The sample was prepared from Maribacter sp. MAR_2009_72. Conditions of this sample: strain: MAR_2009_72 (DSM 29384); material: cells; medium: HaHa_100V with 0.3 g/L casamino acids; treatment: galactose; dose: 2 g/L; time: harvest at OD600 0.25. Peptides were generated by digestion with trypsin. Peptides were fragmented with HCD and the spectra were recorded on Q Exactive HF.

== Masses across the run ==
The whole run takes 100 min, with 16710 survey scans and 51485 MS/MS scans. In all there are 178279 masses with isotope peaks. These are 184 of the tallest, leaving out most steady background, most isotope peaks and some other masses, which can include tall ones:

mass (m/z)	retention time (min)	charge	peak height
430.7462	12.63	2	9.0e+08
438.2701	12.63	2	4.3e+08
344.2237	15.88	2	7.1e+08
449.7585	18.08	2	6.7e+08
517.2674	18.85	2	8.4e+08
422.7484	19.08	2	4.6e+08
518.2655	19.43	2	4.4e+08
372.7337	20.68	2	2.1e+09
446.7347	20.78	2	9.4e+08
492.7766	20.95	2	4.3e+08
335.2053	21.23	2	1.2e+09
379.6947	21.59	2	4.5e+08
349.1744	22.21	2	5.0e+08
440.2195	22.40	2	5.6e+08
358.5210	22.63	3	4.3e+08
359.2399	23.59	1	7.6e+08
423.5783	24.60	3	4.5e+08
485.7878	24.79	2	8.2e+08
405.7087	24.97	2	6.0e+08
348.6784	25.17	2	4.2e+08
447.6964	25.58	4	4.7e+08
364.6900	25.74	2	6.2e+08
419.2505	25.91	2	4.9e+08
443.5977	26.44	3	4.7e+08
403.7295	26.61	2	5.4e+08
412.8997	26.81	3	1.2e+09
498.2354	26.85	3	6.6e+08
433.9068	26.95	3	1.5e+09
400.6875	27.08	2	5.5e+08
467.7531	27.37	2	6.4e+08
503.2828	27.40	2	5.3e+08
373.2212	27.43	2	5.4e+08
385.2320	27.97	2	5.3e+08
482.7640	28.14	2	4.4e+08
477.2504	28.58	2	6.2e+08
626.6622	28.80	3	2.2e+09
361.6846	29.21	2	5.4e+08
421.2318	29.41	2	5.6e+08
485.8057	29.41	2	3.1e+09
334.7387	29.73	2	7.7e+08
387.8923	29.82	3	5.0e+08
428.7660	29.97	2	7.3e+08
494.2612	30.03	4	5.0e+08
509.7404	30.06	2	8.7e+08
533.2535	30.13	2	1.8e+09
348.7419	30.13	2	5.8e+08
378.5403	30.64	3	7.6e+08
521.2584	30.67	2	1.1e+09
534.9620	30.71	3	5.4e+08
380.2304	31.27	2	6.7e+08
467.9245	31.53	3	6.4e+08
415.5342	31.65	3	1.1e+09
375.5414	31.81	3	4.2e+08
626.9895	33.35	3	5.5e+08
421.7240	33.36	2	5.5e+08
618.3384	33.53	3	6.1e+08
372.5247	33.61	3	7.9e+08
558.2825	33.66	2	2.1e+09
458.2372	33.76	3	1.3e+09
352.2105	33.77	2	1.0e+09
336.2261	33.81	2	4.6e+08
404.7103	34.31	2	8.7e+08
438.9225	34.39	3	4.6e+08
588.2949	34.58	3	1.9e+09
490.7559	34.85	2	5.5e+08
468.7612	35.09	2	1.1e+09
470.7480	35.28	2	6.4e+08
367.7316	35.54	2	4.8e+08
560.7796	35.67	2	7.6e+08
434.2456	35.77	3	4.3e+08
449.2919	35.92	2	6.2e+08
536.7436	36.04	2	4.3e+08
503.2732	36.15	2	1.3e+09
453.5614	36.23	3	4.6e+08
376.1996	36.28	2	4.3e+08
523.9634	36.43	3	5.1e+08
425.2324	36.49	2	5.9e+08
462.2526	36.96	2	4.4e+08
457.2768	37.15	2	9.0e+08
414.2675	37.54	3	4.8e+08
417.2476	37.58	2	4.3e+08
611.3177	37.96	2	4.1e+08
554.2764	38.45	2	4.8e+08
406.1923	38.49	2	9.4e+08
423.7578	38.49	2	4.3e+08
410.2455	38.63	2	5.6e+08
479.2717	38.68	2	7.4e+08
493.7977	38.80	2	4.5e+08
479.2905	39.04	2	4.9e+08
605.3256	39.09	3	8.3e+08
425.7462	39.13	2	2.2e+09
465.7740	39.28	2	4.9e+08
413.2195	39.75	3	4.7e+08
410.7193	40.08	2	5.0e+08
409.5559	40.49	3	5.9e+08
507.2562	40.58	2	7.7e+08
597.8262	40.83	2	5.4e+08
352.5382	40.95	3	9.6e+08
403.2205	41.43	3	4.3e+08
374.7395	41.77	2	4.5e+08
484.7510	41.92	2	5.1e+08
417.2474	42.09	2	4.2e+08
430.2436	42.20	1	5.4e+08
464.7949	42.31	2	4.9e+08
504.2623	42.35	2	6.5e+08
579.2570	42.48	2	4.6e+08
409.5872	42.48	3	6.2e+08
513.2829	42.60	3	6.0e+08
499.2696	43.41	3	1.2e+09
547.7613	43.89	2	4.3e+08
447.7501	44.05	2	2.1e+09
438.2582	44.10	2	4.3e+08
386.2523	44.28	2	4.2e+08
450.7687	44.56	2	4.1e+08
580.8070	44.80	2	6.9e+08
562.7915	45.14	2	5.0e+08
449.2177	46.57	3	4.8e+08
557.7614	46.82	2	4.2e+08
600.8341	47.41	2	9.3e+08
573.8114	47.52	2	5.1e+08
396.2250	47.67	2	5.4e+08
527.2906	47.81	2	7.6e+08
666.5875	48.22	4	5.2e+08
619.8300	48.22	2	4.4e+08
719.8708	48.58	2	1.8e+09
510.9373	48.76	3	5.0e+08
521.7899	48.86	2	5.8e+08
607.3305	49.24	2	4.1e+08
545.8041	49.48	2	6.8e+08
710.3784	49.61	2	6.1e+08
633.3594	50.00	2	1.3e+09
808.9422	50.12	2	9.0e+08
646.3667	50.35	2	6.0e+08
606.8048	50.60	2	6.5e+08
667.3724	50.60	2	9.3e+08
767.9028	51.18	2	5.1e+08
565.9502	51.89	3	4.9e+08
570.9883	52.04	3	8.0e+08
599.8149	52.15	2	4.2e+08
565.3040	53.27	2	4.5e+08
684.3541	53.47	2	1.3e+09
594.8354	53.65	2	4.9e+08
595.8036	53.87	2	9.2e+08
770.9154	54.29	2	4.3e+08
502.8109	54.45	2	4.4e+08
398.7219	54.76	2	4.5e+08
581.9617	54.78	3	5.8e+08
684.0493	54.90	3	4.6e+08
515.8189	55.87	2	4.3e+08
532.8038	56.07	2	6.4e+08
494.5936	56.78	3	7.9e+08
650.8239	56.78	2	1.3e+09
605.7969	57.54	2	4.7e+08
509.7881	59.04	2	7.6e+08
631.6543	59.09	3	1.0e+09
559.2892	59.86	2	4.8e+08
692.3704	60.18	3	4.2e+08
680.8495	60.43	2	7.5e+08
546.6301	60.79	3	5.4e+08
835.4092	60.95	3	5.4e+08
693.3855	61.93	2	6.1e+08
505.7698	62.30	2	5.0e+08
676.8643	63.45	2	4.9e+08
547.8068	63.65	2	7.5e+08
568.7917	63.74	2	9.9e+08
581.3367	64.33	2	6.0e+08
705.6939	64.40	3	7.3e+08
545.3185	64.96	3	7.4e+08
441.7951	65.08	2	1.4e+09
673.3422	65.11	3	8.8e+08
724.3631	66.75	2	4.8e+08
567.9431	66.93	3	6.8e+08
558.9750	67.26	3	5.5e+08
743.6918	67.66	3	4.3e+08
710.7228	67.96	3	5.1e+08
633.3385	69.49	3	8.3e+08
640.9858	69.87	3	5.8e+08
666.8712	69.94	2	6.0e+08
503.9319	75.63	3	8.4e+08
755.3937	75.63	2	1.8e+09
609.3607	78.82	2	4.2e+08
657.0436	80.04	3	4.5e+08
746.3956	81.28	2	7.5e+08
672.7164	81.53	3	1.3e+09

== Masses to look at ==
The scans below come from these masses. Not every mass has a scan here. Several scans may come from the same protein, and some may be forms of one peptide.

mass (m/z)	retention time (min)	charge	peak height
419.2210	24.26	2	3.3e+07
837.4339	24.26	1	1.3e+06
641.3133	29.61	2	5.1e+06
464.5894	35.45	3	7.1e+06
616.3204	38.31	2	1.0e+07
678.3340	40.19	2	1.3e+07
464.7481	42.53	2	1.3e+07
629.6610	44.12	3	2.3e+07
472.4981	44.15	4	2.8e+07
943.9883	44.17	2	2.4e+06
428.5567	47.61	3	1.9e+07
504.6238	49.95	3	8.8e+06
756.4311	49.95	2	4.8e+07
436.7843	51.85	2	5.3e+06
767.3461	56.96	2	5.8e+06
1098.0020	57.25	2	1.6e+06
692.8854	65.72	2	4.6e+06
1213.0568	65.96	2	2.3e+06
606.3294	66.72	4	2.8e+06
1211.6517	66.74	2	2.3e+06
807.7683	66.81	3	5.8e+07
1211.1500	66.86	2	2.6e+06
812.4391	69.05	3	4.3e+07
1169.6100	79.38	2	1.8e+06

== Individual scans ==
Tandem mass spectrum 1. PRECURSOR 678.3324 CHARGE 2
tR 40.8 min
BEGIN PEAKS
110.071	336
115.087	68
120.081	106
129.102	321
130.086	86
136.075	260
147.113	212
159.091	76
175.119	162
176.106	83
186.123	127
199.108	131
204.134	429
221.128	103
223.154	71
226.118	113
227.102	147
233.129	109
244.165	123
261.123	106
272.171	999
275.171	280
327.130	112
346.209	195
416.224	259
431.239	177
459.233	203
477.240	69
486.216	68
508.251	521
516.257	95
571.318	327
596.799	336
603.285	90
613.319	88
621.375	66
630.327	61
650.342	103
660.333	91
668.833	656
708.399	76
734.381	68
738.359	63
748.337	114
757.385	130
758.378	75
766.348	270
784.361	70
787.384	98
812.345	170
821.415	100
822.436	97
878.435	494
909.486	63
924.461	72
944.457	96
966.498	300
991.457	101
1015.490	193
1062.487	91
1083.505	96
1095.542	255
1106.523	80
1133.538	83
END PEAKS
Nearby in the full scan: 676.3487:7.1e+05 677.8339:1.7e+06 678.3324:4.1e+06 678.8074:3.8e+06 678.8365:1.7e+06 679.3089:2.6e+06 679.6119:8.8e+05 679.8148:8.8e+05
Best hit: YPEGSNSGLYLR
Assignment confidence: almost certain, 99%
Ion assignments: 136.075 [immonium Y]; 175.119 [y(1)+]; 233.129 [a(2)+]; 261.123 [b(2)+]; 596.799 [y(11)++]; 621.375 [y(5)+]; 708.399 [y(6)+]; 822.436 [y(7)+]; 909.486 [y(8)+]; 966.498 [y(9)+]; 1095.542 [y(10)+]

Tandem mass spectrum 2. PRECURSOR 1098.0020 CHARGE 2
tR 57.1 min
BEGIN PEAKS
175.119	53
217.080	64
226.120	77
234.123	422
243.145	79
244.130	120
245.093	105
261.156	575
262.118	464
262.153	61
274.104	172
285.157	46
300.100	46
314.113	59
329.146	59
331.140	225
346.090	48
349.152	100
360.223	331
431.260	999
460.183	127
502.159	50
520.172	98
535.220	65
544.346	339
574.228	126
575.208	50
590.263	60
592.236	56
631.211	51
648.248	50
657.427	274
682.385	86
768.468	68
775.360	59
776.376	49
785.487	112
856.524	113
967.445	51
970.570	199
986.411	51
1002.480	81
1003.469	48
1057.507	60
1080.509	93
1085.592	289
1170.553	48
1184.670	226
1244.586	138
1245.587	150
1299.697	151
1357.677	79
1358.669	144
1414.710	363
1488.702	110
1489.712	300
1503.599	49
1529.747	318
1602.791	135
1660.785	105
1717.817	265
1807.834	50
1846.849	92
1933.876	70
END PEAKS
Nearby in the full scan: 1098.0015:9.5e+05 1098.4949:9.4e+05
Best hit: unknown

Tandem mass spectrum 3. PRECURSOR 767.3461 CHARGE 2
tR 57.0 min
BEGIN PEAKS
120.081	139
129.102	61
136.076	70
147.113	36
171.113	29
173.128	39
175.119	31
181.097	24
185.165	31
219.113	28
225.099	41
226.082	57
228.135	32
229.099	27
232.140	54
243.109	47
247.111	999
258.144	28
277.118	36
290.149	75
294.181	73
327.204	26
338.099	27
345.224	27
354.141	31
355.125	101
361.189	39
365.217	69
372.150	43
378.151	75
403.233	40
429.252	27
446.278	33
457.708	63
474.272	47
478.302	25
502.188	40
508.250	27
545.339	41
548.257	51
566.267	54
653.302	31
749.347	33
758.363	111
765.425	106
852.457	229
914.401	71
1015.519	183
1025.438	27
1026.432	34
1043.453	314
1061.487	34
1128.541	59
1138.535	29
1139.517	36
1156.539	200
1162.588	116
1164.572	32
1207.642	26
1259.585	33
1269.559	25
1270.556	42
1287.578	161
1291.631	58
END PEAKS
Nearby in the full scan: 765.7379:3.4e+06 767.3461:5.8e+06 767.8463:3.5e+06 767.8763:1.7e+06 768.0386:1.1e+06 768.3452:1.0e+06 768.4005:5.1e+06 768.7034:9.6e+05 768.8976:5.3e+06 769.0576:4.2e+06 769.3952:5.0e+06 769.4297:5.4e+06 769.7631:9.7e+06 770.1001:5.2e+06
Best hit: HGANSVSNFEIMPM
Assignment confidence: highly likely, 90%
Ion assignments: 120.081 [immonium F]; 229.099 [y(2)-H2O+]; 243.109 [int. GAN]; 247.111 [y(2)+]; 277.118 [int. FE]; 378.151 [y(3)+]; 457.708 [b(9)++]; 548.257 [b(6)-H2O+]; 566.267 [b(6)+]; 653.302 [b(7)+]; 914.401 [b(9)+]; 1025.438 [b(10)-H2O+]; 1026.432 [b(10)-NH3+]; 1043.453 [b(10)+]; 1128.541 [a(11)+]; 1138.535 [b(11)-H2O+]; 1139.517 [b(11)-NH3+]; 1156.539 [b(11)+]; 1259.585 [a(12)+]; 1269.559 [b(12)-H2O+]; 1270.556 [b(12)-NH3+]; 1287.578 [b(12)+]

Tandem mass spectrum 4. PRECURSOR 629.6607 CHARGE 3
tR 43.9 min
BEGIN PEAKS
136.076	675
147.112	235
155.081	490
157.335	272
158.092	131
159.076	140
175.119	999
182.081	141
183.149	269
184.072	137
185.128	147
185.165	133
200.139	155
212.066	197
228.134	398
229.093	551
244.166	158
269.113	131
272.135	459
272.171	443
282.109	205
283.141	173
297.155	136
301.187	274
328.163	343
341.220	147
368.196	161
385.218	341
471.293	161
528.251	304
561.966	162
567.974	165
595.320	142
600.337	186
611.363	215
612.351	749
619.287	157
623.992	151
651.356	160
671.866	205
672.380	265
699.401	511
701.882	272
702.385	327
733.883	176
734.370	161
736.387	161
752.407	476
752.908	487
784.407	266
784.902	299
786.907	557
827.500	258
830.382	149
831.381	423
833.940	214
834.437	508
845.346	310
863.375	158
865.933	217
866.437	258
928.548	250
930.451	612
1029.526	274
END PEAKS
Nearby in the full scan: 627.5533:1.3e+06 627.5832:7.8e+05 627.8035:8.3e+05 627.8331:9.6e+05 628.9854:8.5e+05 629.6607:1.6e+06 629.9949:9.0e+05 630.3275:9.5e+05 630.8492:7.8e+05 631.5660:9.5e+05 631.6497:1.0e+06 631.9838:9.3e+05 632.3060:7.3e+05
Best hit: DAKTEADDLTKVEGIGPK
Assignment confidence: almost certain, 99%
Ion assignments: 147.112 [y(1)+]; 159.076 [a(2)+]; 228.134 [int. GIG]; 244.166 [y(2)+]; 297.155 [b(3)-H2O+]; 301.187 [y(3)+]; 471.293 [y(5)+]; 600.337 [y(6)+]; 623.992 [precursor-NH3+++]; 671.866 [y(13)++]; 699.401 [y(7)+]; 736.387 [y(14)++]; 784.902 [b(15)-H2O++]; 786.907 [y(15)++]; 827.500 [y(8)+]; 928.548 [y(9)+]

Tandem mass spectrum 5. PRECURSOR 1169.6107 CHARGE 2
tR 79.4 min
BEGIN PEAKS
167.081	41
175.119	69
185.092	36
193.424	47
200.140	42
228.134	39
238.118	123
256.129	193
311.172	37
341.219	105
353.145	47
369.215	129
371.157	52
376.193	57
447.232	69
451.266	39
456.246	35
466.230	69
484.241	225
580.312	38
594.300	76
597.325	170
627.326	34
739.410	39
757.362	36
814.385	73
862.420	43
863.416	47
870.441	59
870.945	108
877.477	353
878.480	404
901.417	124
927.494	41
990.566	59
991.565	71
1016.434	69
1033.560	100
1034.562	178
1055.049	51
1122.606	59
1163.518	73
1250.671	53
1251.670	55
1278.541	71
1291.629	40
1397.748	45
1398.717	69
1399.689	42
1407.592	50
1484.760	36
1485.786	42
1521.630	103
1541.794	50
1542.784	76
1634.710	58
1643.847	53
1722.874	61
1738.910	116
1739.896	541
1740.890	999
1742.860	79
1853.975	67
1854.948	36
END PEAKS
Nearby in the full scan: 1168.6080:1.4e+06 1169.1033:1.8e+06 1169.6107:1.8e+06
Best hit: IDPSALPTGSFQ(+0.98)MIPSLEYIR via the M+2 peak
Assignment confidence: highly likely, 90%
Ion assignments: 175.119 [y(1)+]; 238.118 [int. PSA-H2O]; 256.129 [int. PSA]; 369.215 [int. PSAL]; 371.157 [int. DPSA]; 451.266 [y(3)+]; 456.246 [a(5)+]; 466.230 [b(5)-H2O+]; 484.241 [b(5)+]; 580.312 [y(4)+]; 597.325 [b(6)+]; 870.441 [y(15)++]; 870.945 [y(15)++ M+1]; 877.477 [y(7)+]; 878.480 [y(7)+ M+1]; 990.566 [y(8)+]; 991.565 [y(8)+ M+1]; 1484.760 [y(12)+]; 1541.794 [y(13)+]; 1722.874 [y(15)-NH3+]; 1739.896 [y(15)+]; 1740.890 [y(15)+ M+1]

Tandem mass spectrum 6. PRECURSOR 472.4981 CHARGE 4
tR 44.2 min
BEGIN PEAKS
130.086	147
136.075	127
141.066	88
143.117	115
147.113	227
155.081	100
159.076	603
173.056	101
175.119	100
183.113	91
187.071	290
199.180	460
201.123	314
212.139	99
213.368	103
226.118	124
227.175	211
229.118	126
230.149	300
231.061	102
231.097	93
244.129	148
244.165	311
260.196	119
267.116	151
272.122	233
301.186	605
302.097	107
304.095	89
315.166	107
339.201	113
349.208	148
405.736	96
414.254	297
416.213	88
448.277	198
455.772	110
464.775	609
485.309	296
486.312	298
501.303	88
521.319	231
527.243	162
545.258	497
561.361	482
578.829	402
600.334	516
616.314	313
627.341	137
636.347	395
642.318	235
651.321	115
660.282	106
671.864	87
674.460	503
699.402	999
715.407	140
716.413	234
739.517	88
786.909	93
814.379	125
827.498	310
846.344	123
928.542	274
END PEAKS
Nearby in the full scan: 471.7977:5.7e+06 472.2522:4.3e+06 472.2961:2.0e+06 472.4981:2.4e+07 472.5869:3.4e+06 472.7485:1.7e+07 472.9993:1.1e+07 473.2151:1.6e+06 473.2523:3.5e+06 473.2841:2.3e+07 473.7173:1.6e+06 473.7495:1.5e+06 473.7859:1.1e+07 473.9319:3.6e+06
Same neutral mass as scan 4, in a different charge state and at about the same time. Recurring here: that scan's y(2)+, y(3)+, y(6)+, y(7)+, y(8)+, y(9)+, y(13)++ and y(15)++.
Best hit: DAKTEADDLTKVEGIGPK
Assignment confidence: almost certain, 99%
Ion assignments: 130.086 [y(1)-NH3+]; 147.113 [y(1)+]; 155.081 [int. GP]; 159.076 [a(2)+]; 187.071 [b(2)+]; 201.123 [int. DL-CO]; 212.139 [int. KT-H2O]; 229.118 [int. DL]; 230.149 [int. KT]; 231.061 [int. DD]; 231.097 [int. TE]; 244.165 [y(2)+]; 301.186 [y(3)+]; 302.097 [int. ADD]; 315.166 [b(3)+]; 405.736 [y(8)-NH3++]; 414.254 [y(8)++]; 416.213 [b(4)+]; 455.772 [y(9)-H2O++]; 464.775 [y(9)++]; 521.319 [y(10)++]; 527.243 [b(5)-H2O+]; 545.258 [b(5)+]; 578.829 [y(11)++]; 600.334 [y(6)+]; 627.341 [y(12)-H2O++]; 636.347 [y(12)++]; 671.864 [y(13)++]; 699.402 [y(7)+]; 786.909 [y(15)++]; 827.498 [y(8)+]; 846.344 [b(8)+]; 928.542 [y(9)+]

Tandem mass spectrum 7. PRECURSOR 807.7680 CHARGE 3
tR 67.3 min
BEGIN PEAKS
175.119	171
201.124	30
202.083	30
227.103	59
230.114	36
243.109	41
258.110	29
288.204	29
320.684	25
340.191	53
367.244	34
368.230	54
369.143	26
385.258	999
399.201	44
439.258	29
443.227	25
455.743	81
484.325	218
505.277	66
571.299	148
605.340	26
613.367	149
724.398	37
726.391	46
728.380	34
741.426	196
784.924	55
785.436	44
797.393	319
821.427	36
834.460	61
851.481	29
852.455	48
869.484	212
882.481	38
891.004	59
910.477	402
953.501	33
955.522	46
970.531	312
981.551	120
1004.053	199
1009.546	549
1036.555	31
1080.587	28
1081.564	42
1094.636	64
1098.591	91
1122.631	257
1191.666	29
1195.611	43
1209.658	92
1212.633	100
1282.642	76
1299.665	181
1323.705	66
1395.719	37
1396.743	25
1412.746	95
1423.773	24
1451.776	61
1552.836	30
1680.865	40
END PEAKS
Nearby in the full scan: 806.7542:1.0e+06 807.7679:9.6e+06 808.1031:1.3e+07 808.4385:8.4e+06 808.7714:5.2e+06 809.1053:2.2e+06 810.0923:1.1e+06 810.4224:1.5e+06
Best hit: RLDWPELVLSNQTQQEVPLR
Assignment confidence: almost certain, 99%
Ion assignments: 175.119 [y(1)+]; 201.124 [int. LS]; 202.083 [int. SN]; 227.103 [int. PE]; 230.114 [int. QT]; 243.109 [int. NQ]; 258.110 [int. QE]; 288.204 [y(2)+]; 367.244 [y(3)-H2O+]; 368.230 [y(3)-NH3+]; 385.258 [y(3)+]; 399.201 [b(6)++]; 439.258 [int. PELV]; 443.227 [int. LSNQ]; 455.743 [b(7)++]; 484.325 [y(4)+]; 505.277 [b(8)++]; 571.299 [b(4)+]; 605.340 [b(10)++]; 613.367 [y(5)+]; 724.398 [y(6)-NH3+]; 726.391 [b(12)++]; 741.426 [y(6)+]; 797.393 [b(6)+]; 851.481 [y(7)-H2O+]; 852.455 [y(7)-NH3+]; 869.484 [y(7)+]; 882.481 [a(7)+]; 910.477 [b(7)+]; 953.501 [y(8)-NH3+]; 970.531 [y(8)+]; 981.551 [a(8)+]; 1009.546 [b(8)+]; 1080.587 [y(9)-H2O+]; 1081.564 [y(9)-NH3+]; 1094.636 [a(9)+]; 1098.591 [y(9)+]; 1122.631 [b(9)+]; 1195.611 [y(10)-NH3+]; 1209.658 [b(10)+]; 1212.633 [y(10)+]; 1282.642 [y(11)-NH3+]; 1299.665 [y(11)+]; 1323.705 [b(11)+]; 1395.719 [y(12)-NH3+]; 1412.746 [y(12)+]; 1423.773 [a(12)+]; 1451.776 [b(12)+]; 1680.865 [b(14)+]

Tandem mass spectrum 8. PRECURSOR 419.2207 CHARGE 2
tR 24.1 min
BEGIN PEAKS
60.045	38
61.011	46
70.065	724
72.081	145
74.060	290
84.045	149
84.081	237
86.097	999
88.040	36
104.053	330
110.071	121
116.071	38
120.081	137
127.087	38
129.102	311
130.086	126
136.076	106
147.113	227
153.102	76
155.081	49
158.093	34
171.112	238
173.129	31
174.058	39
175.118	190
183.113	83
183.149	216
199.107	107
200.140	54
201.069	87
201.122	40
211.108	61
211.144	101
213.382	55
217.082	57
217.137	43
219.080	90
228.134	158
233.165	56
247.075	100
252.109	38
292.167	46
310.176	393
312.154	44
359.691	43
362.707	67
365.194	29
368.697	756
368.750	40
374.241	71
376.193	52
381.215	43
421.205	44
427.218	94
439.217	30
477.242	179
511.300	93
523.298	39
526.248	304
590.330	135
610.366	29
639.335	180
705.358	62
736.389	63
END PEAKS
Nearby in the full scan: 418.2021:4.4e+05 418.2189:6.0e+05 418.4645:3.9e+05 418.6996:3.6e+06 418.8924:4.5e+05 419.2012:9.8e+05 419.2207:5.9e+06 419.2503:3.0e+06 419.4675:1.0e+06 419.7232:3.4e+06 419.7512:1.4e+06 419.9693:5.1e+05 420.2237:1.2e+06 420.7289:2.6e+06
Best hit: TPLSEYK
Assignment confidence: almost certain, 99%
Ion assignments: 60.045 [immonium S]; 70.065 [immonium P]; 74.060 [a(1)+]; 84.045 [immonium E-H2O]; 84.081 [immonium K-NH3]; 86.097 [immonium L/I]; 129.102 [y(1)-H2O+]; 130.086 [y(1)-NH3+]; 136.076 [immonium Y]; 147.113 [y(1)+]; 171.112 [a(2)+]; 173.129 [int. LS-CO]; 183.113 [int. LS-H2O]; 183.149 [int. PL-CO]; 199.107 [b(2)+]; 201.122 [int. LS]; 211.144 [int. PL]; 217.082 [int. SE]; 292.167 [y(2)-H2O+]; 310.176 [y(2)+]; 359.691 [y(6)-H2O++]; 368.697 [y(6)++]; 381.215 [b(4)-H2O+]; 421.205 [y(3)-H2O+]; 427.218 [int. PLSE]; 439.217 [y(3)+]; 526.248 [y(4)+]; 639.335 [y(5)+]; 736.389 [y(6)+]

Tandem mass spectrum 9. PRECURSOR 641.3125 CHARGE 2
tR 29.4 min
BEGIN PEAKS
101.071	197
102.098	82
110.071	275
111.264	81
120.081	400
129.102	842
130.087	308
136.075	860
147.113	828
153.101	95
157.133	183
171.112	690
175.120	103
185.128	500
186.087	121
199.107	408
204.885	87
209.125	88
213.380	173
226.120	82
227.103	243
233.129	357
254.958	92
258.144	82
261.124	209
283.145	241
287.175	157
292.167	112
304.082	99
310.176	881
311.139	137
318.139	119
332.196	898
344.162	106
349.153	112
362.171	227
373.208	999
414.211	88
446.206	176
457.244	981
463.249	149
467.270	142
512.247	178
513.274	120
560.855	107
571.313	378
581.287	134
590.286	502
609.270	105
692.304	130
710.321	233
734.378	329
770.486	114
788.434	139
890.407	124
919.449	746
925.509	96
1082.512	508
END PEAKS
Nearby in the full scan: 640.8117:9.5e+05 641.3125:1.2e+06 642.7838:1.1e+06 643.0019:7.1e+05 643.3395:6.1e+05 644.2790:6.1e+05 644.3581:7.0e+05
Best hit: TPYGQYPTPEK via the M+1 peak
Assignment confidence: almost certain, 99%
Ion assignments: 101.071 [immonium Q]; 129.102 [y(1)-H2O+]; 130.087 [y(1)-NH3+]; 136.075 [immonium Y]; 147.113 [y(1)+]; 171.112 [a(2)+]; 186.087 [int. GQ]; 199.107 [b(2)+]; 227.103 [int. PE]; 233.129 [int. PY-CO]; 258.144 [y(2)-H2O+]; 261.124 [int. PY]; 344.162 [b(3)-H2O+]; 349.153 [int. YGQ]; 362.171 [b(3)+]; 373.208 [y(3)+]; 446.206 [int. PYGQ]; 571.313 [y(5)+]; 581.287 [y(10)-H2O++]; 590.286 [y(10)++]; 609.270 [int. PYGQY]; 692.304 [b(6)-H2O+]; 710.321 [b(6)+]; 734.378 [y(6)+]; 890.407 [b(8)-H2O+]; 919.449 [y(8)+]; 1082.512 [y(9)+]

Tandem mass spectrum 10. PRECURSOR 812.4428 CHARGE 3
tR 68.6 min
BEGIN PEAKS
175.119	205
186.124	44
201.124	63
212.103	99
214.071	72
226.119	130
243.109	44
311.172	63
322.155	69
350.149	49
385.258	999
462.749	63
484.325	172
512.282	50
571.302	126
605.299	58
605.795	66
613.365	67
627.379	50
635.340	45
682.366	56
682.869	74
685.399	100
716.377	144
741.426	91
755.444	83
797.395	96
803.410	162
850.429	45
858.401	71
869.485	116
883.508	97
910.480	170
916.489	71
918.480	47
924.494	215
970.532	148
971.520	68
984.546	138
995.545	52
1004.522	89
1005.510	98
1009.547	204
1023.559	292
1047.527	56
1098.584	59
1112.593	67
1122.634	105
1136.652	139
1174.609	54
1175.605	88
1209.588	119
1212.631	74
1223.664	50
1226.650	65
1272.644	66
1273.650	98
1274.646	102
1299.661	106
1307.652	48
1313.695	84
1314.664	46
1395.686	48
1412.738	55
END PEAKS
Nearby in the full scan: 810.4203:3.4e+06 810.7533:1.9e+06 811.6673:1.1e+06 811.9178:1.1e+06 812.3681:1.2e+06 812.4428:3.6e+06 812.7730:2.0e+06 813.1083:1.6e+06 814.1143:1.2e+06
Relative to scan 7, the neutral mass is about 14.02 Da heavier. The peaks in common include scan 7's y(5)+, y(6)+, y(7)+, y(8)+, y(9)+, y(10)+, y(11)+ and y(12)+. Shifted by that mass, divided by the ion's charge: that scan's b(7)+ to 924.494, b(7)++ to 462.749, b(8)+ to 1023.559, b(8)++ to 512.282, b(9)+ to 1136.652.
Best hit: RLDWPE(+14.02)LVLSNQTQQEVPLR
Assignment confidence: about even, 50%
Ion assignments: 175.119 [y(1)+]; 201.124 [int. LS]; 243.109 [int. NQ]; 385.258 [y(3)+]; 462.749 [b(7)++]; 484.325 [y(4)+]; 512.282 [b(8)++]; 571.302 [b(4)+]; 613.365 [y(5)+]; 741.426 [y(6)+]; 869.485 [y(7)+]; 924.494 [b(7)+]; 970.532 [y(8)+]; 1023.559 [b(8)+]; 1098.584 [y(9)+]; 1136.652 [b(9)+]; 1212.631 [y(10)+]; 1223.664 [b(10)+]; 1299.661 [y(11)+]; 1412.738 [y(12)+]

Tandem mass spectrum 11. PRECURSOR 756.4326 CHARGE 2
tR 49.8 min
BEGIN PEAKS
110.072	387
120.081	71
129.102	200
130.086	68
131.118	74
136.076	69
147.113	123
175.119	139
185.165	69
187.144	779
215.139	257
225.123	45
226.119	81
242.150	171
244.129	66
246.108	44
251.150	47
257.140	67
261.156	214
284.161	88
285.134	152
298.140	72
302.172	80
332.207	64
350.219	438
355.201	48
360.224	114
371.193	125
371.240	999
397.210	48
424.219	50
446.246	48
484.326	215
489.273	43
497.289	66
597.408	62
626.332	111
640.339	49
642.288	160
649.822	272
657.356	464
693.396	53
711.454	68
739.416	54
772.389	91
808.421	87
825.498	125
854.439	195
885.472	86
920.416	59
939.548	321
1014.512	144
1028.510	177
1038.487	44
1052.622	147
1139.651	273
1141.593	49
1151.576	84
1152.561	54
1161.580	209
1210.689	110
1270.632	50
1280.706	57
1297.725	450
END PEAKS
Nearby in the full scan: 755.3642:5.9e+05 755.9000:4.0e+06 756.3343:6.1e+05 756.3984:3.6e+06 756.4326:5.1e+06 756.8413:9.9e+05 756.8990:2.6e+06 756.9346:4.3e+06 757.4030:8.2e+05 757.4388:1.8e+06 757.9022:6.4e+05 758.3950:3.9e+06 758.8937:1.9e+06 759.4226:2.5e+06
Best hit: TISASLNNNIIPVR
Assignment confidence: almost certain, 99%
Ion assignments: 175.119 [y(1)+]; 187.144 [a(2)+]; 215.139 [b(2)+]; 246.108 [int. SAS]; 284.161 [b(3)-H2O+]; 302.172 [b(3)+]; 355.201 [b(4)-H2O+]; 371.240 [y(3)+]; 484.326 [y(4)+]; 597.408 [y(5)+]; 711.454 [y(6)+]; 825.498 [y(7)+]; 1052.622 [y(9)+]; 1139.651 [y(10)+]; 1210.689 [y(11)+]; 1280.706 [y(12)-NH3+]; 1297.725 [y(12)+]
Likely interfering peptide: LQEIGYDGGGIVYK, charge 2, m/z 756.39; its peaks: 147.113 [y(1)+]; 242.150 [b(2)+]; 371.193 [b(3)+]; 693.396 [y(7)+]; 808.421 [y(8)+]; 1028.510 [y(10)+]; 1141.593 [y(11)+]; 1270.632 [y(12)+]

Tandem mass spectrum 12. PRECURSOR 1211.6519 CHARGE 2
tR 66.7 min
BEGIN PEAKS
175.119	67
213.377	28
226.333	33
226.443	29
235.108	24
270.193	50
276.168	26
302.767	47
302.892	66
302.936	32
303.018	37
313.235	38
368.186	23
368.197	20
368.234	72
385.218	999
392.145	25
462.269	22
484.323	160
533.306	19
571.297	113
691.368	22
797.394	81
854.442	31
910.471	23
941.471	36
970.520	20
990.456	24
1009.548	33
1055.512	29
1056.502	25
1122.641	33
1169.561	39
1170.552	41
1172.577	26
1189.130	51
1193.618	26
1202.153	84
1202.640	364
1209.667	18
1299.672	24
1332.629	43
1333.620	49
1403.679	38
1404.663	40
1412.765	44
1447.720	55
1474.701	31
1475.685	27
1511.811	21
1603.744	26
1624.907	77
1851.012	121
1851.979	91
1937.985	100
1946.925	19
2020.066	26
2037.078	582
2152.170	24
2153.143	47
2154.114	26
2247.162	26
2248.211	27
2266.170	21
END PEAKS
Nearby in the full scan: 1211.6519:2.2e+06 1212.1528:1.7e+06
Best hit: RLDWPELVLSNQTQQEVPLR via the M+1 peak
Assignment confidence: almost certain, 99%
Ion assignments: 175.119 [y(1)+]; 270.193 [b(2)+]; 368.197 [b(3)-NH3+]; 368.234 [y(3)-NH3+]; 385.218 [b(3)+]; 484.323 [y(4)+]; 571.297 [b(4)+]; 797.394 [b(6)+]; 910.471 [b(7)+]; 970.520 [y(8)+]; 1009.548 [b(8)+]; 1122.641 [b(9)+]; 1202.153 [precursor-H2O++]; 1202.640 [precursor-NH3++]; 1209.667 [b(10)+]; 1299.672 [y(11)+]; 1412.765 [y(12)+]; 1511.811 [y(13)+]; 1624.907 [y(14)+]; 1851.012 [y(16)+]; 1937.985 [b(16)+]; 2020.066 [y(17)-NH3+]; 2037.078 [b(17)+]; 2247.162 [b(19)+]

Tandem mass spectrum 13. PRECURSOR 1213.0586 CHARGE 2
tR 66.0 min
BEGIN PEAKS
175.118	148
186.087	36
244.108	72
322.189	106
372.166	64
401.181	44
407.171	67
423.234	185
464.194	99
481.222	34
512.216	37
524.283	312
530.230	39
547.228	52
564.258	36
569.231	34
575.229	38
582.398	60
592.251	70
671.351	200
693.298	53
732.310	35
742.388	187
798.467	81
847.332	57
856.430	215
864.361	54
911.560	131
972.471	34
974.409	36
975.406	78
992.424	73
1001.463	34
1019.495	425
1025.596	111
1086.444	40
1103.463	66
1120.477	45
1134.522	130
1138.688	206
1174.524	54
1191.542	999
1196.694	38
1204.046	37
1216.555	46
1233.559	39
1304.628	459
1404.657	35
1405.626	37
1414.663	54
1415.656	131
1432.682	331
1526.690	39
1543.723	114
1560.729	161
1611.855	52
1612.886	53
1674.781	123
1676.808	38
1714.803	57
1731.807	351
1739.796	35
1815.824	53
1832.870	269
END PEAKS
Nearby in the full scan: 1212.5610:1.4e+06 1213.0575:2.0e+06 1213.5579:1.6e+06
Best hit: YGWGQTGNQQIGDYNAFTTFR via the M+1 peak
Assignment confidence: almost certain, 99%
Ion assignments: 175.118 [y(1)+]; 186.087 [int. GQ]; 244.108 [int. GW]; 322.189 [y(2)+]; 372.166 [int. WGQ]; 407.171 [b(3)+]; 423.234 [y(3)+]; 464.194 [b(4)+]; 524.283 [y(4)+]; 564.258 [a(5)+]; 575.229 [b(5)-NH3+]; 592.251 [b(5)+]; 671.351 [y(5)+]; 693.298 [b(6)+]; 732.310 [b(7)-H2O+]; 742.388 [y(6)+]; 847.332 [b(8)-NH3+]; 856.430 [y(7)+]; 864.361 [b(8)+]; 974.409 [b(9)-H2O+]; 975.406 [b(9)-NH3+]; 992.424 [b(9)+]; 1019.495 [y(8)+]; 1103.463 [b(10)-NH3+]; 1120.477 [b(10)+]; 1134.522 [y(9)+]; 1174.524 [y(10)-NH3+]; 1191.542 [y(10)+]; 1204.046 [precursor-NH3++]; 1233.559 [b(11)+]; 1304.628 [y(11)+]; 1405.626 [b(13)+]; 1414.663 [y(12)-H2O+]; 1415.656 [y(12)-NH3+]; 1432.682 [y(12)+]; 1543.723 [y(13)-NH3+]; 1560.729 [y(13)+]; 1674.781 [y(14)+]; 1731.807 [y(15)+]; 1815.824 [y(16)-NH3+]; 1832.870 [y(16)+]

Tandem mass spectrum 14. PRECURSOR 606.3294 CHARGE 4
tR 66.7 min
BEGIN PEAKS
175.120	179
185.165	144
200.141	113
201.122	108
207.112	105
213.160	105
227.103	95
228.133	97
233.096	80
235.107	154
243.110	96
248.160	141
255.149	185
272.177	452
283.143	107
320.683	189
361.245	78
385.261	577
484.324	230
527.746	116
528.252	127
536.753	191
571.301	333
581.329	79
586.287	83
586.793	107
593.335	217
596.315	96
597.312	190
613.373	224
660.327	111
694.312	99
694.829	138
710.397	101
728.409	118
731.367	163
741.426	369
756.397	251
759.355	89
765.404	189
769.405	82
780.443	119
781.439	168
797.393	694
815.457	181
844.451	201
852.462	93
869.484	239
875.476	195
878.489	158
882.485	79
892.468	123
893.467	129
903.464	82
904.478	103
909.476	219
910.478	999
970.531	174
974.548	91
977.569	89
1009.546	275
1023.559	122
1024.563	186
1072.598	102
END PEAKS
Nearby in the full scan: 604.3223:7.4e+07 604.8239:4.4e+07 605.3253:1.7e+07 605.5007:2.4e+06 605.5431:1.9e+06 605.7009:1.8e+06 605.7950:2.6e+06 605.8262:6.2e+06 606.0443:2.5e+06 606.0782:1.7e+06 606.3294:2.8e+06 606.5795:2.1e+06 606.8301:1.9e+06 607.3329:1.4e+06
Best hit: RLDWPELVLSNQTQQEVPLR via the M+1 peak
Assignment confidence: highly likely, 95%
Ion assignments: 175.120 [y(1)+]; 185.165 [int. LV-CO]; 201.122 [int. LS]; 213.160 [int. LV]; 227.103 [int. PE]; 243.110 [int. NQ]; 484.324 [y(4)+]; 571.301 [b(4)+]; 613.373 [y(5)+]; 741.426 [y(6)+]; 797.393 [b(6)+]; 852.462 [y(7)-NH3+]; 869.484 [y(7)+]; 882.485 [a(7)+]; 892.468 [b(7)-H2O+]; 893.467 [b(7)-H2O+ M+1]; 910.478 [b(7)+]; 970.531 [y(8)+]; 1009.546 [b(8)+]

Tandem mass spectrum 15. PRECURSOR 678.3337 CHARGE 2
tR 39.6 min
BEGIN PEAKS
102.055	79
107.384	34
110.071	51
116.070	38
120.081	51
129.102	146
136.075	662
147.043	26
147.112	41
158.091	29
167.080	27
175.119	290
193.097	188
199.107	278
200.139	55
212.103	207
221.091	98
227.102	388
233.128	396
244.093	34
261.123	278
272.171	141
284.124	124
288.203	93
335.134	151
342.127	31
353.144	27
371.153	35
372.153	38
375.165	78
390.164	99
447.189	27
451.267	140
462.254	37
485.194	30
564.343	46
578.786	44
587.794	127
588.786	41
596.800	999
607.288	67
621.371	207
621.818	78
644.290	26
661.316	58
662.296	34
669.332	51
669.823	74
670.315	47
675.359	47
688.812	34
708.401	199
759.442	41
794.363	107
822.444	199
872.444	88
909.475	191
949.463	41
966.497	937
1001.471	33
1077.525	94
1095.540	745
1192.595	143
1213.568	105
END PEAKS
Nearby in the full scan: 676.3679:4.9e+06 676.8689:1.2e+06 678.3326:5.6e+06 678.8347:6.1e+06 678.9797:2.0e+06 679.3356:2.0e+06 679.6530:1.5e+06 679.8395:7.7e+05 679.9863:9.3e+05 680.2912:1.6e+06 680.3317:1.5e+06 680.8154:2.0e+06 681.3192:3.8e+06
Same precursor as scan 1. The peaks in common include that scan's y(1)+, y(5)+, y(6)+, y(7)+, y(8)+, y(9)+, y(10)+ and y(11)++.
Best hit: YPEGSNSGLYLR
Assignment confidence: almost certain, 99%
Ion assignments: 102.055 [immonium E]; 136.075 [immonium Y]; 158.091 [y(1)-NH3+]; 175.119 [y(1)+]; 199.107 [int. PE-CO]; 227.102 [int. PE]; 233.128 [a(2)+]; 261.123 [b(2)+]; 284.124 [int. PEG]; 288.203 [y(2)+]; 371.153 [int. PEGS]; 372.153 [b(3)-H2O+]; 390.164 [b(3)+]; 447.189 [b(4)+]; 451.267 [y(3)+]; 564.343 [y(4)+]; 587.794 [y(11)-H2O++]; 596.800 [y(11)++]; 621.371 [y(5)+]; 669.332 [precursor-H2O++]; 669.823 [precursor-NH3++]; 708.401 [y(6)+]; 822.444 [y(7)+]; 909.475 [y(8)+]; 949.463 [y(9)-NH3+]; 966.497 [y(9)+]; 1077.525 [y(10)-H2O+]; 1095.540 [y(10)+]; 1192.595 [y(11)+]

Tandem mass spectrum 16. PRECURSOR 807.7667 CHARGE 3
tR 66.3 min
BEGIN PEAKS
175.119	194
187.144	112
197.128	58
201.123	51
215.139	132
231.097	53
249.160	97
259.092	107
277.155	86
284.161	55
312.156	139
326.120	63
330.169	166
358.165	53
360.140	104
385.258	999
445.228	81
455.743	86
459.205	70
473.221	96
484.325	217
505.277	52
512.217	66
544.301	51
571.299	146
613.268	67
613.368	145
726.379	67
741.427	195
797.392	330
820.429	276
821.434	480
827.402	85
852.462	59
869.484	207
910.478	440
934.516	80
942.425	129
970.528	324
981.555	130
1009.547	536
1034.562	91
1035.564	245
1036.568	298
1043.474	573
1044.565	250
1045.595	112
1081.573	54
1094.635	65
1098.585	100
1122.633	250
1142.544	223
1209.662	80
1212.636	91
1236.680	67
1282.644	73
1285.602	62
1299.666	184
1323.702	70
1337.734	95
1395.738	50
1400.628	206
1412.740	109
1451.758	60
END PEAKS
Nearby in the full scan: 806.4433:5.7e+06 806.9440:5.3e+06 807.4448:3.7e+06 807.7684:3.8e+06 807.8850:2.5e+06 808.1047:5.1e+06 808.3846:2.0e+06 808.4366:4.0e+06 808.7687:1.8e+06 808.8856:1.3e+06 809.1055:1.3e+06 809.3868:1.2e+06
The same precursor as scan 7. The peaks in common include scan 7's y(5)+, y(6)+, y(7)+, y(8)+, y(9)+, y(10)+, y(11)+ and y(12)+.
Best hit: RLDWPELVLSNQTQQEVPLR
Assignment confidence: almost certain, 99%
Ion assignments: 175.119 [y(1)+]; 197.128 [int. VP]; 201.123 [int. LS]; 385.258 [y(3)+]; 455.743 [b(7)++]; 484.325 [y(4)+]; 505.277 [b(8)++]; 571.299 [b(4)+]; 613.368 [y(5)+]; 726.379 [b(12)++]; 741.427 [y(6)+]; 797.392 [b(6)+]; 852.462 [y(7)-NH3+]; 869.484 [y(7)+]; 910.478 [b(7)+]; 970.528 [y(8)+]; 981.555 [a(8)+]; 1009.547 [b(8)+]; 1081.573 [y(9)-NH3+]; 1094.635 [a(9)+]; 1098.585 [y(9)+]; 1122.633 [b(9)+]; 1209.662 [b(10)+]; 1212.636 [y(10)+]; 1282.644 [y(11)-NH3+]; 1299.666 [y(11)+]; 1323.702 [b(11)+]; 1395.738 [y(12)-NH3+]; 1412.740 [y(12)+]; 1451.758 [b(12)+]

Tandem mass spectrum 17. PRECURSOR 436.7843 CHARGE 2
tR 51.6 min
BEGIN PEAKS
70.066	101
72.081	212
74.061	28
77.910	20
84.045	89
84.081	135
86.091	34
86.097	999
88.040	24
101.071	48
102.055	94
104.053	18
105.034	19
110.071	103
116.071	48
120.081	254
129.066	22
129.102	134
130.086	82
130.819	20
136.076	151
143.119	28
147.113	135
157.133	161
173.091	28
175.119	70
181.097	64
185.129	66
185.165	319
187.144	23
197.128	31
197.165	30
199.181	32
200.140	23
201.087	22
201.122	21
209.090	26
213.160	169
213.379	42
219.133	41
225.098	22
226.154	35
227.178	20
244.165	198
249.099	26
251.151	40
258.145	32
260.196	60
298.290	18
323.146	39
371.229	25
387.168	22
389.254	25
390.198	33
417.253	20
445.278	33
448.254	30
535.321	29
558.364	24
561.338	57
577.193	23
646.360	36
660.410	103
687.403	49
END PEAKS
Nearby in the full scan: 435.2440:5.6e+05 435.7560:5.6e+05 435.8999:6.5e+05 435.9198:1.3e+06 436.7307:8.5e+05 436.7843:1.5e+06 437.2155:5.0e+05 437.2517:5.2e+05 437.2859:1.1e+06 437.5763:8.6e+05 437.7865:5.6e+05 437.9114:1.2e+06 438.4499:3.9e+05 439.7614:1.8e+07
Best hit: IVVLGFPK
Assignment confidence: more likely than not, 80%
Ion assignments: 70.066 [immonium P]; 72.081 [immonium V]; 84.081 [immonium K-NH3]; 86.097 [immonium L/I]; 120.081 [immonium F]; 129.102 [y(1)-H2O+]; 130.086 [y(1)-NH3+]; 147.113 [y(1)+]; 185.165 [a(2)+]; 213.160 [b(2)+]; 226.154 [y(2)-H2O+]; 244.165 [y(2)+]; 448.254 [y(4)+]; 561.338 [y(5)+]; 660.410 [y(6)+]

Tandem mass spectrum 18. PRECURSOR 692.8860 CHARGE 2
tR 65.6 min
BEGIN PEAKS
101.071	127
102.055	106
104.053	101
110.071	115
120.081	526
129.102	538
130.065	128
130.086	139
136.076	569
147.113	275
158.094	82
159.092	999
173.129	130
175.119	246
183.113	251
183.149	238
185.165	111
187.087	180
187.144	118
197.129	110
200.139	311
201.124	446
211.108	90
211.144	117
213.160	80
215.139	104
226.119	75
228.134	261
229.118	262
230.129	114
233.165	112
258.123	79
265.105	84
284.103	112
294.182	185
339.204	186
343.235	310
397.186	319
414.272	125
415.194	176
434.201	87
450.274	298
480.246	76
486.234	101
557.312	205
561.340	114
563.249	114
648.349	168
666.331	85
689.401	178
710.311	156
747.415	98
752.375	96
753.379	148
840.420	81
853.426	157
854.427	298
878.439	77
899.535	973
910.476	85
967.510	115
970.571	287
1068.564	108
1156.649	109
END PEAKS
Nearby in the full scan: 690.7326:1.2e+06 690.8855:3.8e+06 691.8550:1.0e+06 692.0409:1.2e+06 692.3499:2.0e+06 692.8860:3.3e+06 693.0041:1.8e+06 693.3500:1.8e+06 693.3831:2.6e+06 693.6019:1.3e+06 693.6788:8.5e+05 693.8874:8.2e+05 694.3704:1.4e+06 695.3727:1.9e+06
Best hit: EVWAPIQFAPVK
Assignment confidence: almost certain, 99%
Ion assignments: 101.071 [immonium Q]; 102.055 [a(1)+]; 120.081 [immonium F]; 129.102 [y(1)-H2O+]; 130.086 [y(1)-NH3+]; 147.113 [y(1)+]; 159.092 [immonium W]; 183.149 [int. PI-CO]; 197.129 [int. PV]; 201.124 [a(2)+]; 211.108 [b(2)-H2O+]; 211.144 [int. PI]; 229.118 [b(2)+]; 230.129 [int. WA-CO]; 258.123 [int. WA]; 339.204 [int. PIQ]; 343.235 [y(3)+]; 397.186 [b(3)-H2O+]; 414.272 [y(4)+]; 415.194 [b(3)+]; 450.274 [y(8)++]; 486.234 [b(4)+]; 557.312 [int. PIQFA]; 561.340 [y(5)+]; 689.401 [y(6)+]; 899.535 [y(8)+]; 970.571 [y(9)+]; 1156.649 [y(10)+]

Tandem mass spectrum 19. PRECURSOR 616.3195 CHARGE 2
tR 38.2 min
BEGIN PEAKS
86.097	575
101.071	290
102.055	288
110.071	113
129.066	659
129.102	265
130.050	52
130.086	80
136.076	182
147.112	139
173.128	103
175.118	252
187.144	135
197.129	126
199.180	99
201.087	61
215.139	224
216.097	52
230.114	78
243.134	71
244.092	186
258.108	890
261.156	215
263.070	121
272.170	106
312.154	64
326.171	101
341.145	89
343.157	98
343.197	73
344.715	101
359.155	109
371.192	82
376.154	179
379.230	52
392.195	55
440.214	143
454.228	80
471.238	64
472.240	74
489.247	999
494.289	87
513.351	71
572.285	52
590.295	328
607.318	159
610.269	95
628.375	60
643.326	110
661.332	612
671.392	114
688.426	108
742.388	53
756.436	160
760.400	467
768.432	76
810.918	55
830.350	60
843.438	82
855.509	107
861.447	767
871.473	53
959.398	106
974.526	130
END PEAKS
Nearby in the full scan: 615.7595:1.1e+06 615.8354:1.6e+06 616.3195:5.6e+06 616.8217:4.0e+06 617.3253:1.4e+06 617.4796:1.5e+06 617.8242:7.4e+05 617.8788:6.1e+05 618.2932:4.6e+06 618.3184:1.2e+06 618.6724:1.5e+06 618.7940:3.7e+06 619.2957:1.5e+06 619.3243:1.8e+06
Best hit: GAEITVATPMGGK
Assignment confidence: almost certain, 99%
Ion assignments: 86.097 [immonium L/I]; 101.071 [a(2)+]; 102.055 [immonium E]; 129.066 [b(2)+]; 129.102 [y(1)-H2O+]; 130.086 [y(1)-NH3+]; 147.112 [y(1)+]; 187.144 [int. IT-CO]; 197.129 [int. IT-H2O]; 201.087 [int. AE]; 215.139 [int. IT]; 230.114 [a(3)+]; 243.134 [int. EI]; 258.108 [b(3)+]; 261.156 [y(3)+]; 343.197 [a(4)+]; 371.192 [b(4)+]; 392.195 [y(4)+]; 454.228 [b(5)-H2O+]; 472.240 [b(5)+]; 489.247 [y(5)+]; 572.285 [y(6)-H2O+]; 590.295 [y(6)+]; 607.318 [precursor-H2O++]; 643.326 [y(7)-H2O+]; 661.332 [y(7)+]; 742.388 [y(8)-H2O+]; 760.400 [y(8)+]; 843.438 [y(9)-H2O+]; 861.447 [y(9)+]; 974.526 [y(10)+]

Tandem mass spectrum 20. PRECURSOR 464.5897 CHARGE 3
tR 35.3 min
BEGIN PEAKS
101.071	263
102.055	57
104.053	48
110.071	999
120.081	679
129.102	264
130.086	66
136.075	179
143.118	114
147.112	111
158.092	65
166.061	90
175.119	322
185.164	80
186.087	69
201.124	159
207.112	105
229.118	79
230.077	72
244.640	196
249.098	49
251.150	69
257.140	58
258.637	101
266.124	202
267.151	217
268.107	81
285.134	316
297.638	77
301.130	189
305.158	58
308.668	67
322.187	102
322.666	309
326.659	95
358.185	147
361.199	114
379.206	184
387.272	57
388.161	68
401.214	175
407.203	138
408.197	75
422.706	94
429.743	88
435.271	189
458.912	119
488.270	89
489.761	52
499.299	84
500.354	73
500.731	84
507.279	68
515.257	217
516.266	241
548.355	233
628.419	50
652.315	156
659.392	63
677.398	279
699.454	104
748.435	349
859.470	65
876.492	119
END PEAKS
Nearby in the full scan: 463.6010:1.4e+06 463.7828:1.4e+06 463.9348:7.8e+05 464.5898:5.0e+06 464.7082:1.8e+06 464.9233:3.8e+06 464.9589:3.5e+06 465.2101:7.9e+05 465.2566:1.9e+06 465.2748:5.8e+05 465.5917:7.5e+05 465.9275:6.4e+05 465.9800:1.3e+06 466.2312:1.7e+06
Best hit: HQIHQAELLFR
Assignment confidence: almost certain, 99%
Ion assignments: 101.071 [immonium Q]; 102.055 [immonium E]; 110.071 [immonium H]; 120.081 [immonium F]; 158.092 [y(1)-NH3+]; 175.119 [y(1)+]; 249.098 [b(2)-NH3+]; 251.150 [int. IH]; 258.637 [b(4)++]; 266.124 [b(2)+]; 305.158 [y(2)-NH3+]; 322.187 [y(2)+]; 322.666 [b(5)++]; 358.185 [b(6)++]; 361.199 [b(3)-H2O+]; 379.206 [b(3)+]; 422.706 [b(7)++]; 429.743 [y(7)-H2O++]; 435.271 [y(3)+]; 458.912 [precursor-NH3+++]; 488.270 [a(4)+]; 507.279 [y(8)++]; 516.266 [b(4)+]; 548.355 [y(4)+]; 659.392 [y(5)-H2O+]; 677.398 [y(5)+]; 748.435 [y(6)+]; 859.470 [y(7)-NH3+]; 876.492 [y(7)+]

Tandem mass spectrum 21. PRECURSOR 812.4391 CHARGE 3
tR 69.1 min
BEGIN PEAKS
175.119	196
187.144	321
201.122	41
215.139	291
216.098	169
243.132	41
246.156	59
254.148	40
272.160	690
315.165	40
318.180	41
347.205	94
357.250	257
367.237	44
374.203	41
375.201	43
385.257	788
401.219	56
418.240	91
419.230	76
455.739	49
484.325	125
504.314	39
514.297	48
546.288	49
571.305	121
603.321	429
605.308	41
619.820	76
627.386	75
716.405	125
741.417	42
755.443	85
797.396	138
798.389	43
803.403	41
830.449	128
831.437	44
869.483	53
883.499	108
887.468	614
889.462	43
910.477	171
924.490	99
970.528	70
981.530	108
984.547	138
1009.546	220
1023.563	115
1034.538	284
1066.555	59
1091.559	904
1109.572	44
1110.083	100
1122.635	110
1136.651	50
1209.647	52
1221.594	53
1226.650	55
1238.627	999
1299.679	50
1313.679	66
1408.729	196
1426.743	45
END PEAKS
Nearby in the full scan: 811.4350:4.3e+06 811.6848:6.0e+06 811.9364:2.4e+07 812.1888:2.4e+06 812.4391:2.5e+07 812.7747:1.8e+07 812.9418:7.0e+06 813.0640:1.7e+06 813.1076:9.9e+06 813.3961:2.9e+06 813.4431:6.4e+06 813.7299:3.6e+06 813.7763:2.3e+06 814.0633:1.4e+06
Compared with scan 7, this peptide measures about 14.01 Da heavier. Shared peaks include that scan's b(7)+, b(7)++, b(8)+, b(9)+, b(10)+, y(1)+, y(3)+ and y(4)+. Moved by the same mass: that scan's y(5)+ to 627.386, y(6)+ to 755.443, y(7)+ to 883.499, y(8)+ to 984.547, y(10)+ to 1226.650.
Best hit: RLDWPELVLSNQTQQE(+14.02)VPLR
Assignment confidence: highly likely, 90%
Ion assignments: 175.119 [y(1)+]; 315.165 [int. LSN]; 385.257 [y(3)+]; 455.739 [b(7)++]; 484.325 [y(4)+]; 571.305 [b(4)+]; 605.308 [y(10)-NH3++]; 627.386 [y(5)+]; 755.443 [y(6)+]; 797.396 [b(6)+]; 883.499 [y(7)+]; 910.477 [b(7)+]; 924.490 [y(16)-NH3++]; 984.547 [y(8)+]; 1009.546 [b(8)+]; 1122.635 [b(9)+]; 1209.647 [b(10)+]; 1226.650 [y(10)+]; 1313.679 [y(11)+]; 1426.743 [y(12)+]

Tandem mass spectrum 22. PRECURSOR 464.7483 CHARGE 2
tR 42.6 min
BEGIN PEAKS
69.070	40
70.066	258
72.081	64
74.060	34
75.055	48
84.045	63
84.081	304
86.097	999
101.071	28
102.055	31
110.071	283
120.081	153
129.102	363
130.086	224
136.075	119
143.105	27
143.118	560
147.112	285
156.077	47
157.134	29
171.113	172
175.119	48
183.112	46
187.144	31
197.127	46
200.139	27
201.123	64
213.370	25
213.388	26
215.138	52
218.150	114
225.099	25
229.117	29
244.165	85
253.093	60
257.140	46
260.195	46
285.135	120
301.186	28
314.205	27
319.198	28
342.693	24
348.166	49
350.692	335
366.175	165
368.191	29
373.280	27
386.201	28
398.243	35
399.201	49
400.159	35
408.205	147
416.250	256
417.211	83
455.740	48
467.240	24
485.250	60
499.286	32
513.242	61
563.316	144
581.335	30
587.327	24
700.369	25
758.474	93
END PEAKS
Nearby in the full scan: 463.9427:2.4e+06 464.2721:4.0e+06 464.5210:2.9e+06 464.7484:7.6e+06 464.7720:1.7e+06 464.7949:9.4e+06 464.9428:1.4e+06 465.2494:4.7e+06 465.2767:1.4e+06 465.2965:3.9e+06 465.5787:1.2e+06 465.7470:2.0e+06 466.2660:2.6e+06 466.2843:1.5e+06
Best hit: LDHFPTAK
Assignment confidence: almost certain, 99%
Ion assignments: 70.066 [immonium P]; 74.060 [immonium T]; 84.081 [immonium K-NH3]; 86.097 [immonium L/I]; 110.071 [immonium H]; 120.081 [immonium F]; 129.102 [y(1)-H2O+]; 130.086 [y(1)-NH3+]; 147.112 [y(1)+]; 200.139 [y(2)-H2O+]; 201.123 [a(2)+]; 218.150 [y(2)+]; 225.099 [int. DH-CO]; 229.117 [b(2)+]; 253.093 [int. DH]; 257.140 [int. HF-CO]; 285.135 [int. HF]; 301.186 [y(3)-H2O+]; 319.198 [y(3)+]; 348.166 [b(3)-H2O+]; 350.692 [y(6)++]; 366.175 [b(3)+]; 398.243 [y(4)-H2O+]; 399.201 [y(7)-H2O++]; 400.159 [int. DHF]; 408.205 [y(7)++]; 416.250 [y(4)+]; 417.211 [int. FPTA]; 455.740 [precursor-H2O++]; 485.250 [a(4)+]; 513.242 [b(4)+]; 563.316 [y(5)+]; 700.369 [y(6)+]

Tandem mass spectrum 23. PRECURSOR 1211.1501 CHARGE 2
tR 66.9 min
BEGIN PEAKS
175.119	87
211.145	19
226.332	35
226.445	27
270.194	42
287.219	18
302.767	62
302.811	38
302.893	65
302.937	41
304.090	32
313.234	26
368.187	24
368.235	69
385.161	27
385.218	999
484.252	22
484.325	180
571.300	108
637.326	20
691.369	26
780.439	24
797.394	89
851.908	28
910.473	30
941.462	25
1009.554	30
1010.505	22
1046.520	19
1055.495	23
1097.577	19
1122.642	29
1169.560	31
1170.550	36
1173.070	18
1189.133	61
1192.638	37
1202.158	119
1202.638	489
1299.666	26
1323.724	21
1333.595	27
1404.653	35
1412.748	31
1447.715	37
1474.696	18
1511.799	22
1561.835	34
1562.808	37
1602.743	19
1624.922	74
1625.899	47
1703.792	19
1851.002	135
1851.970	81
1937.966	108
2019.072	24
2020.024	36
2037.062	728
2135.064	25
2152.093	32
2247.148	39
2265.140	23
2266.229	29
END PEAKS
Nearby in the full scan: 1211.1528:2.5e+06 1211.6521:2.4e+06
Same neutral mass as scan 7, in a different charge state and at about the same time. Shared peaks include scan 7's b(7)+, b(8)+, b(9)+, b(11)+, y(1)+, y(4)+, y(11)+ and y(12)+.
Best hit: RLDWPELVLSNQTQQEVPLR
Assignment confidence: almost certain, 99%
Ion assignments: 175.119 [y(1)+]; 211.145 [int. PL]; 270.194 [b(2)+]; 368.187 [b(3)-NH3+]; 368.235 [y(3)-NH3+]; 385.218 [b(3)+]; 484.325 [y(4)+]; 571.300 [b(4)+]; 797.394 [b(6)+]; 910.473 [b(7)+]; 1009.554 [b(8)+]; 1010.505 [b(17)-NH3++]; 1122.642 [b(9)+]; 1192.638 [b(10)-NH3+]; 1202.158 [precursor-H2O++]; 1202.638 [precursor-NH3++]; 1299.666 [y(11)+]; 1323.724 [b(11)+]; 1412.748 [y(12)+]; 1511.799 [y(13)+]; 1624.922 [y(14)+]; 1851.002 [y(16)+]; 1937.966 [b(16)+]; 2019.072 [y(17)-H2O+]; 2020.024 [b(17)-NH3+]; 2037.062 [b(17)+]; 2135.064 [y(18)-NH3+]; 2152.093 [y(18)+]; 2247.148 [b(19)+]

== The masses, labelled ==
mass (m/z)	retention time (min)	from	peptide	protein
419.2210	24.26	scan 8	TPLSEYK	-
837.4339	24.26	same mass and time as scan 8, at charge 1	TPLSEYK	-
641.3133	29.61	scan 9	TPYGQYPTPEK via the M+1 peak	-
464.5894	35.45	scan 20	HQIHQAELLFR	-
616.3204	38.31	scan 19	GAEITVATPMGGK	-
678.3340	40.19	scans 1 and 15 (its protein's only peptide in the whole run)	YPEGSNSGLYLR	3-keto-alpha-glucoside-1,2-lyase/3-keto-2-hydroxy-glucal hydratase domain-containing protein (A0A223V8T7) (rests on one peptide)
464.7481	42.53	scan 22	LDHFPTAK	-
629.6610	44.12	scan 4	DAKTEADDLTKVEGIGPK	-
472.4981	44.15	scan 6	DAKTEADDLTKVEGIGPK	-
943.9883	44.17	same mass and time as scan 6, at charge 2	DAKTEADDLTKVEGIGPK	-
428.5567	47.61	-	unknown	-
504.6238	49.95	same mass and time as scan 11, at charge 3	TISASLNNNIIPVR	-
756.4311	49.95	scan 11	TISASLNNNIIPVR	-
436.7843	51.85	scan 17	IVVLGFPK (uncertain)	-
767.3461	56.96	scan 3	HGANSVSNFEIMPM	-
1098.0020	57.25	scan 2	unknown	-
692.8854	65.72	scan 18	EVWAPIQFAPVK	-
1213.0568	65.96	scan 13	YGWGQTGNQQIGDYNAFTTFR via the M+1 peak	-
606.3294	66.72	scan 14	RLDWPELVLSNQTQQEVPLR via the M+1 peak	-
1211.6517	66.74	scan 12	RLDWPELVLSNQTQQEVPLR via the M+1 peak	-
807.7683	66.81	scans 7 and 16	RLDWPELVLSNQTQQEVPLR	-
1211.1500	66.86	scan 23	RLDWPELVLSNQTQQEVPLR	-
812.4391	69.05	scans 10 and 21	RLDWPELVLSNQTQQE(+14.02)VPLR	-
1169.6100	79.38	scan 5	IDPSALPTGSFQ(+0.98)MIPSLEYIR via the M+2 peak	-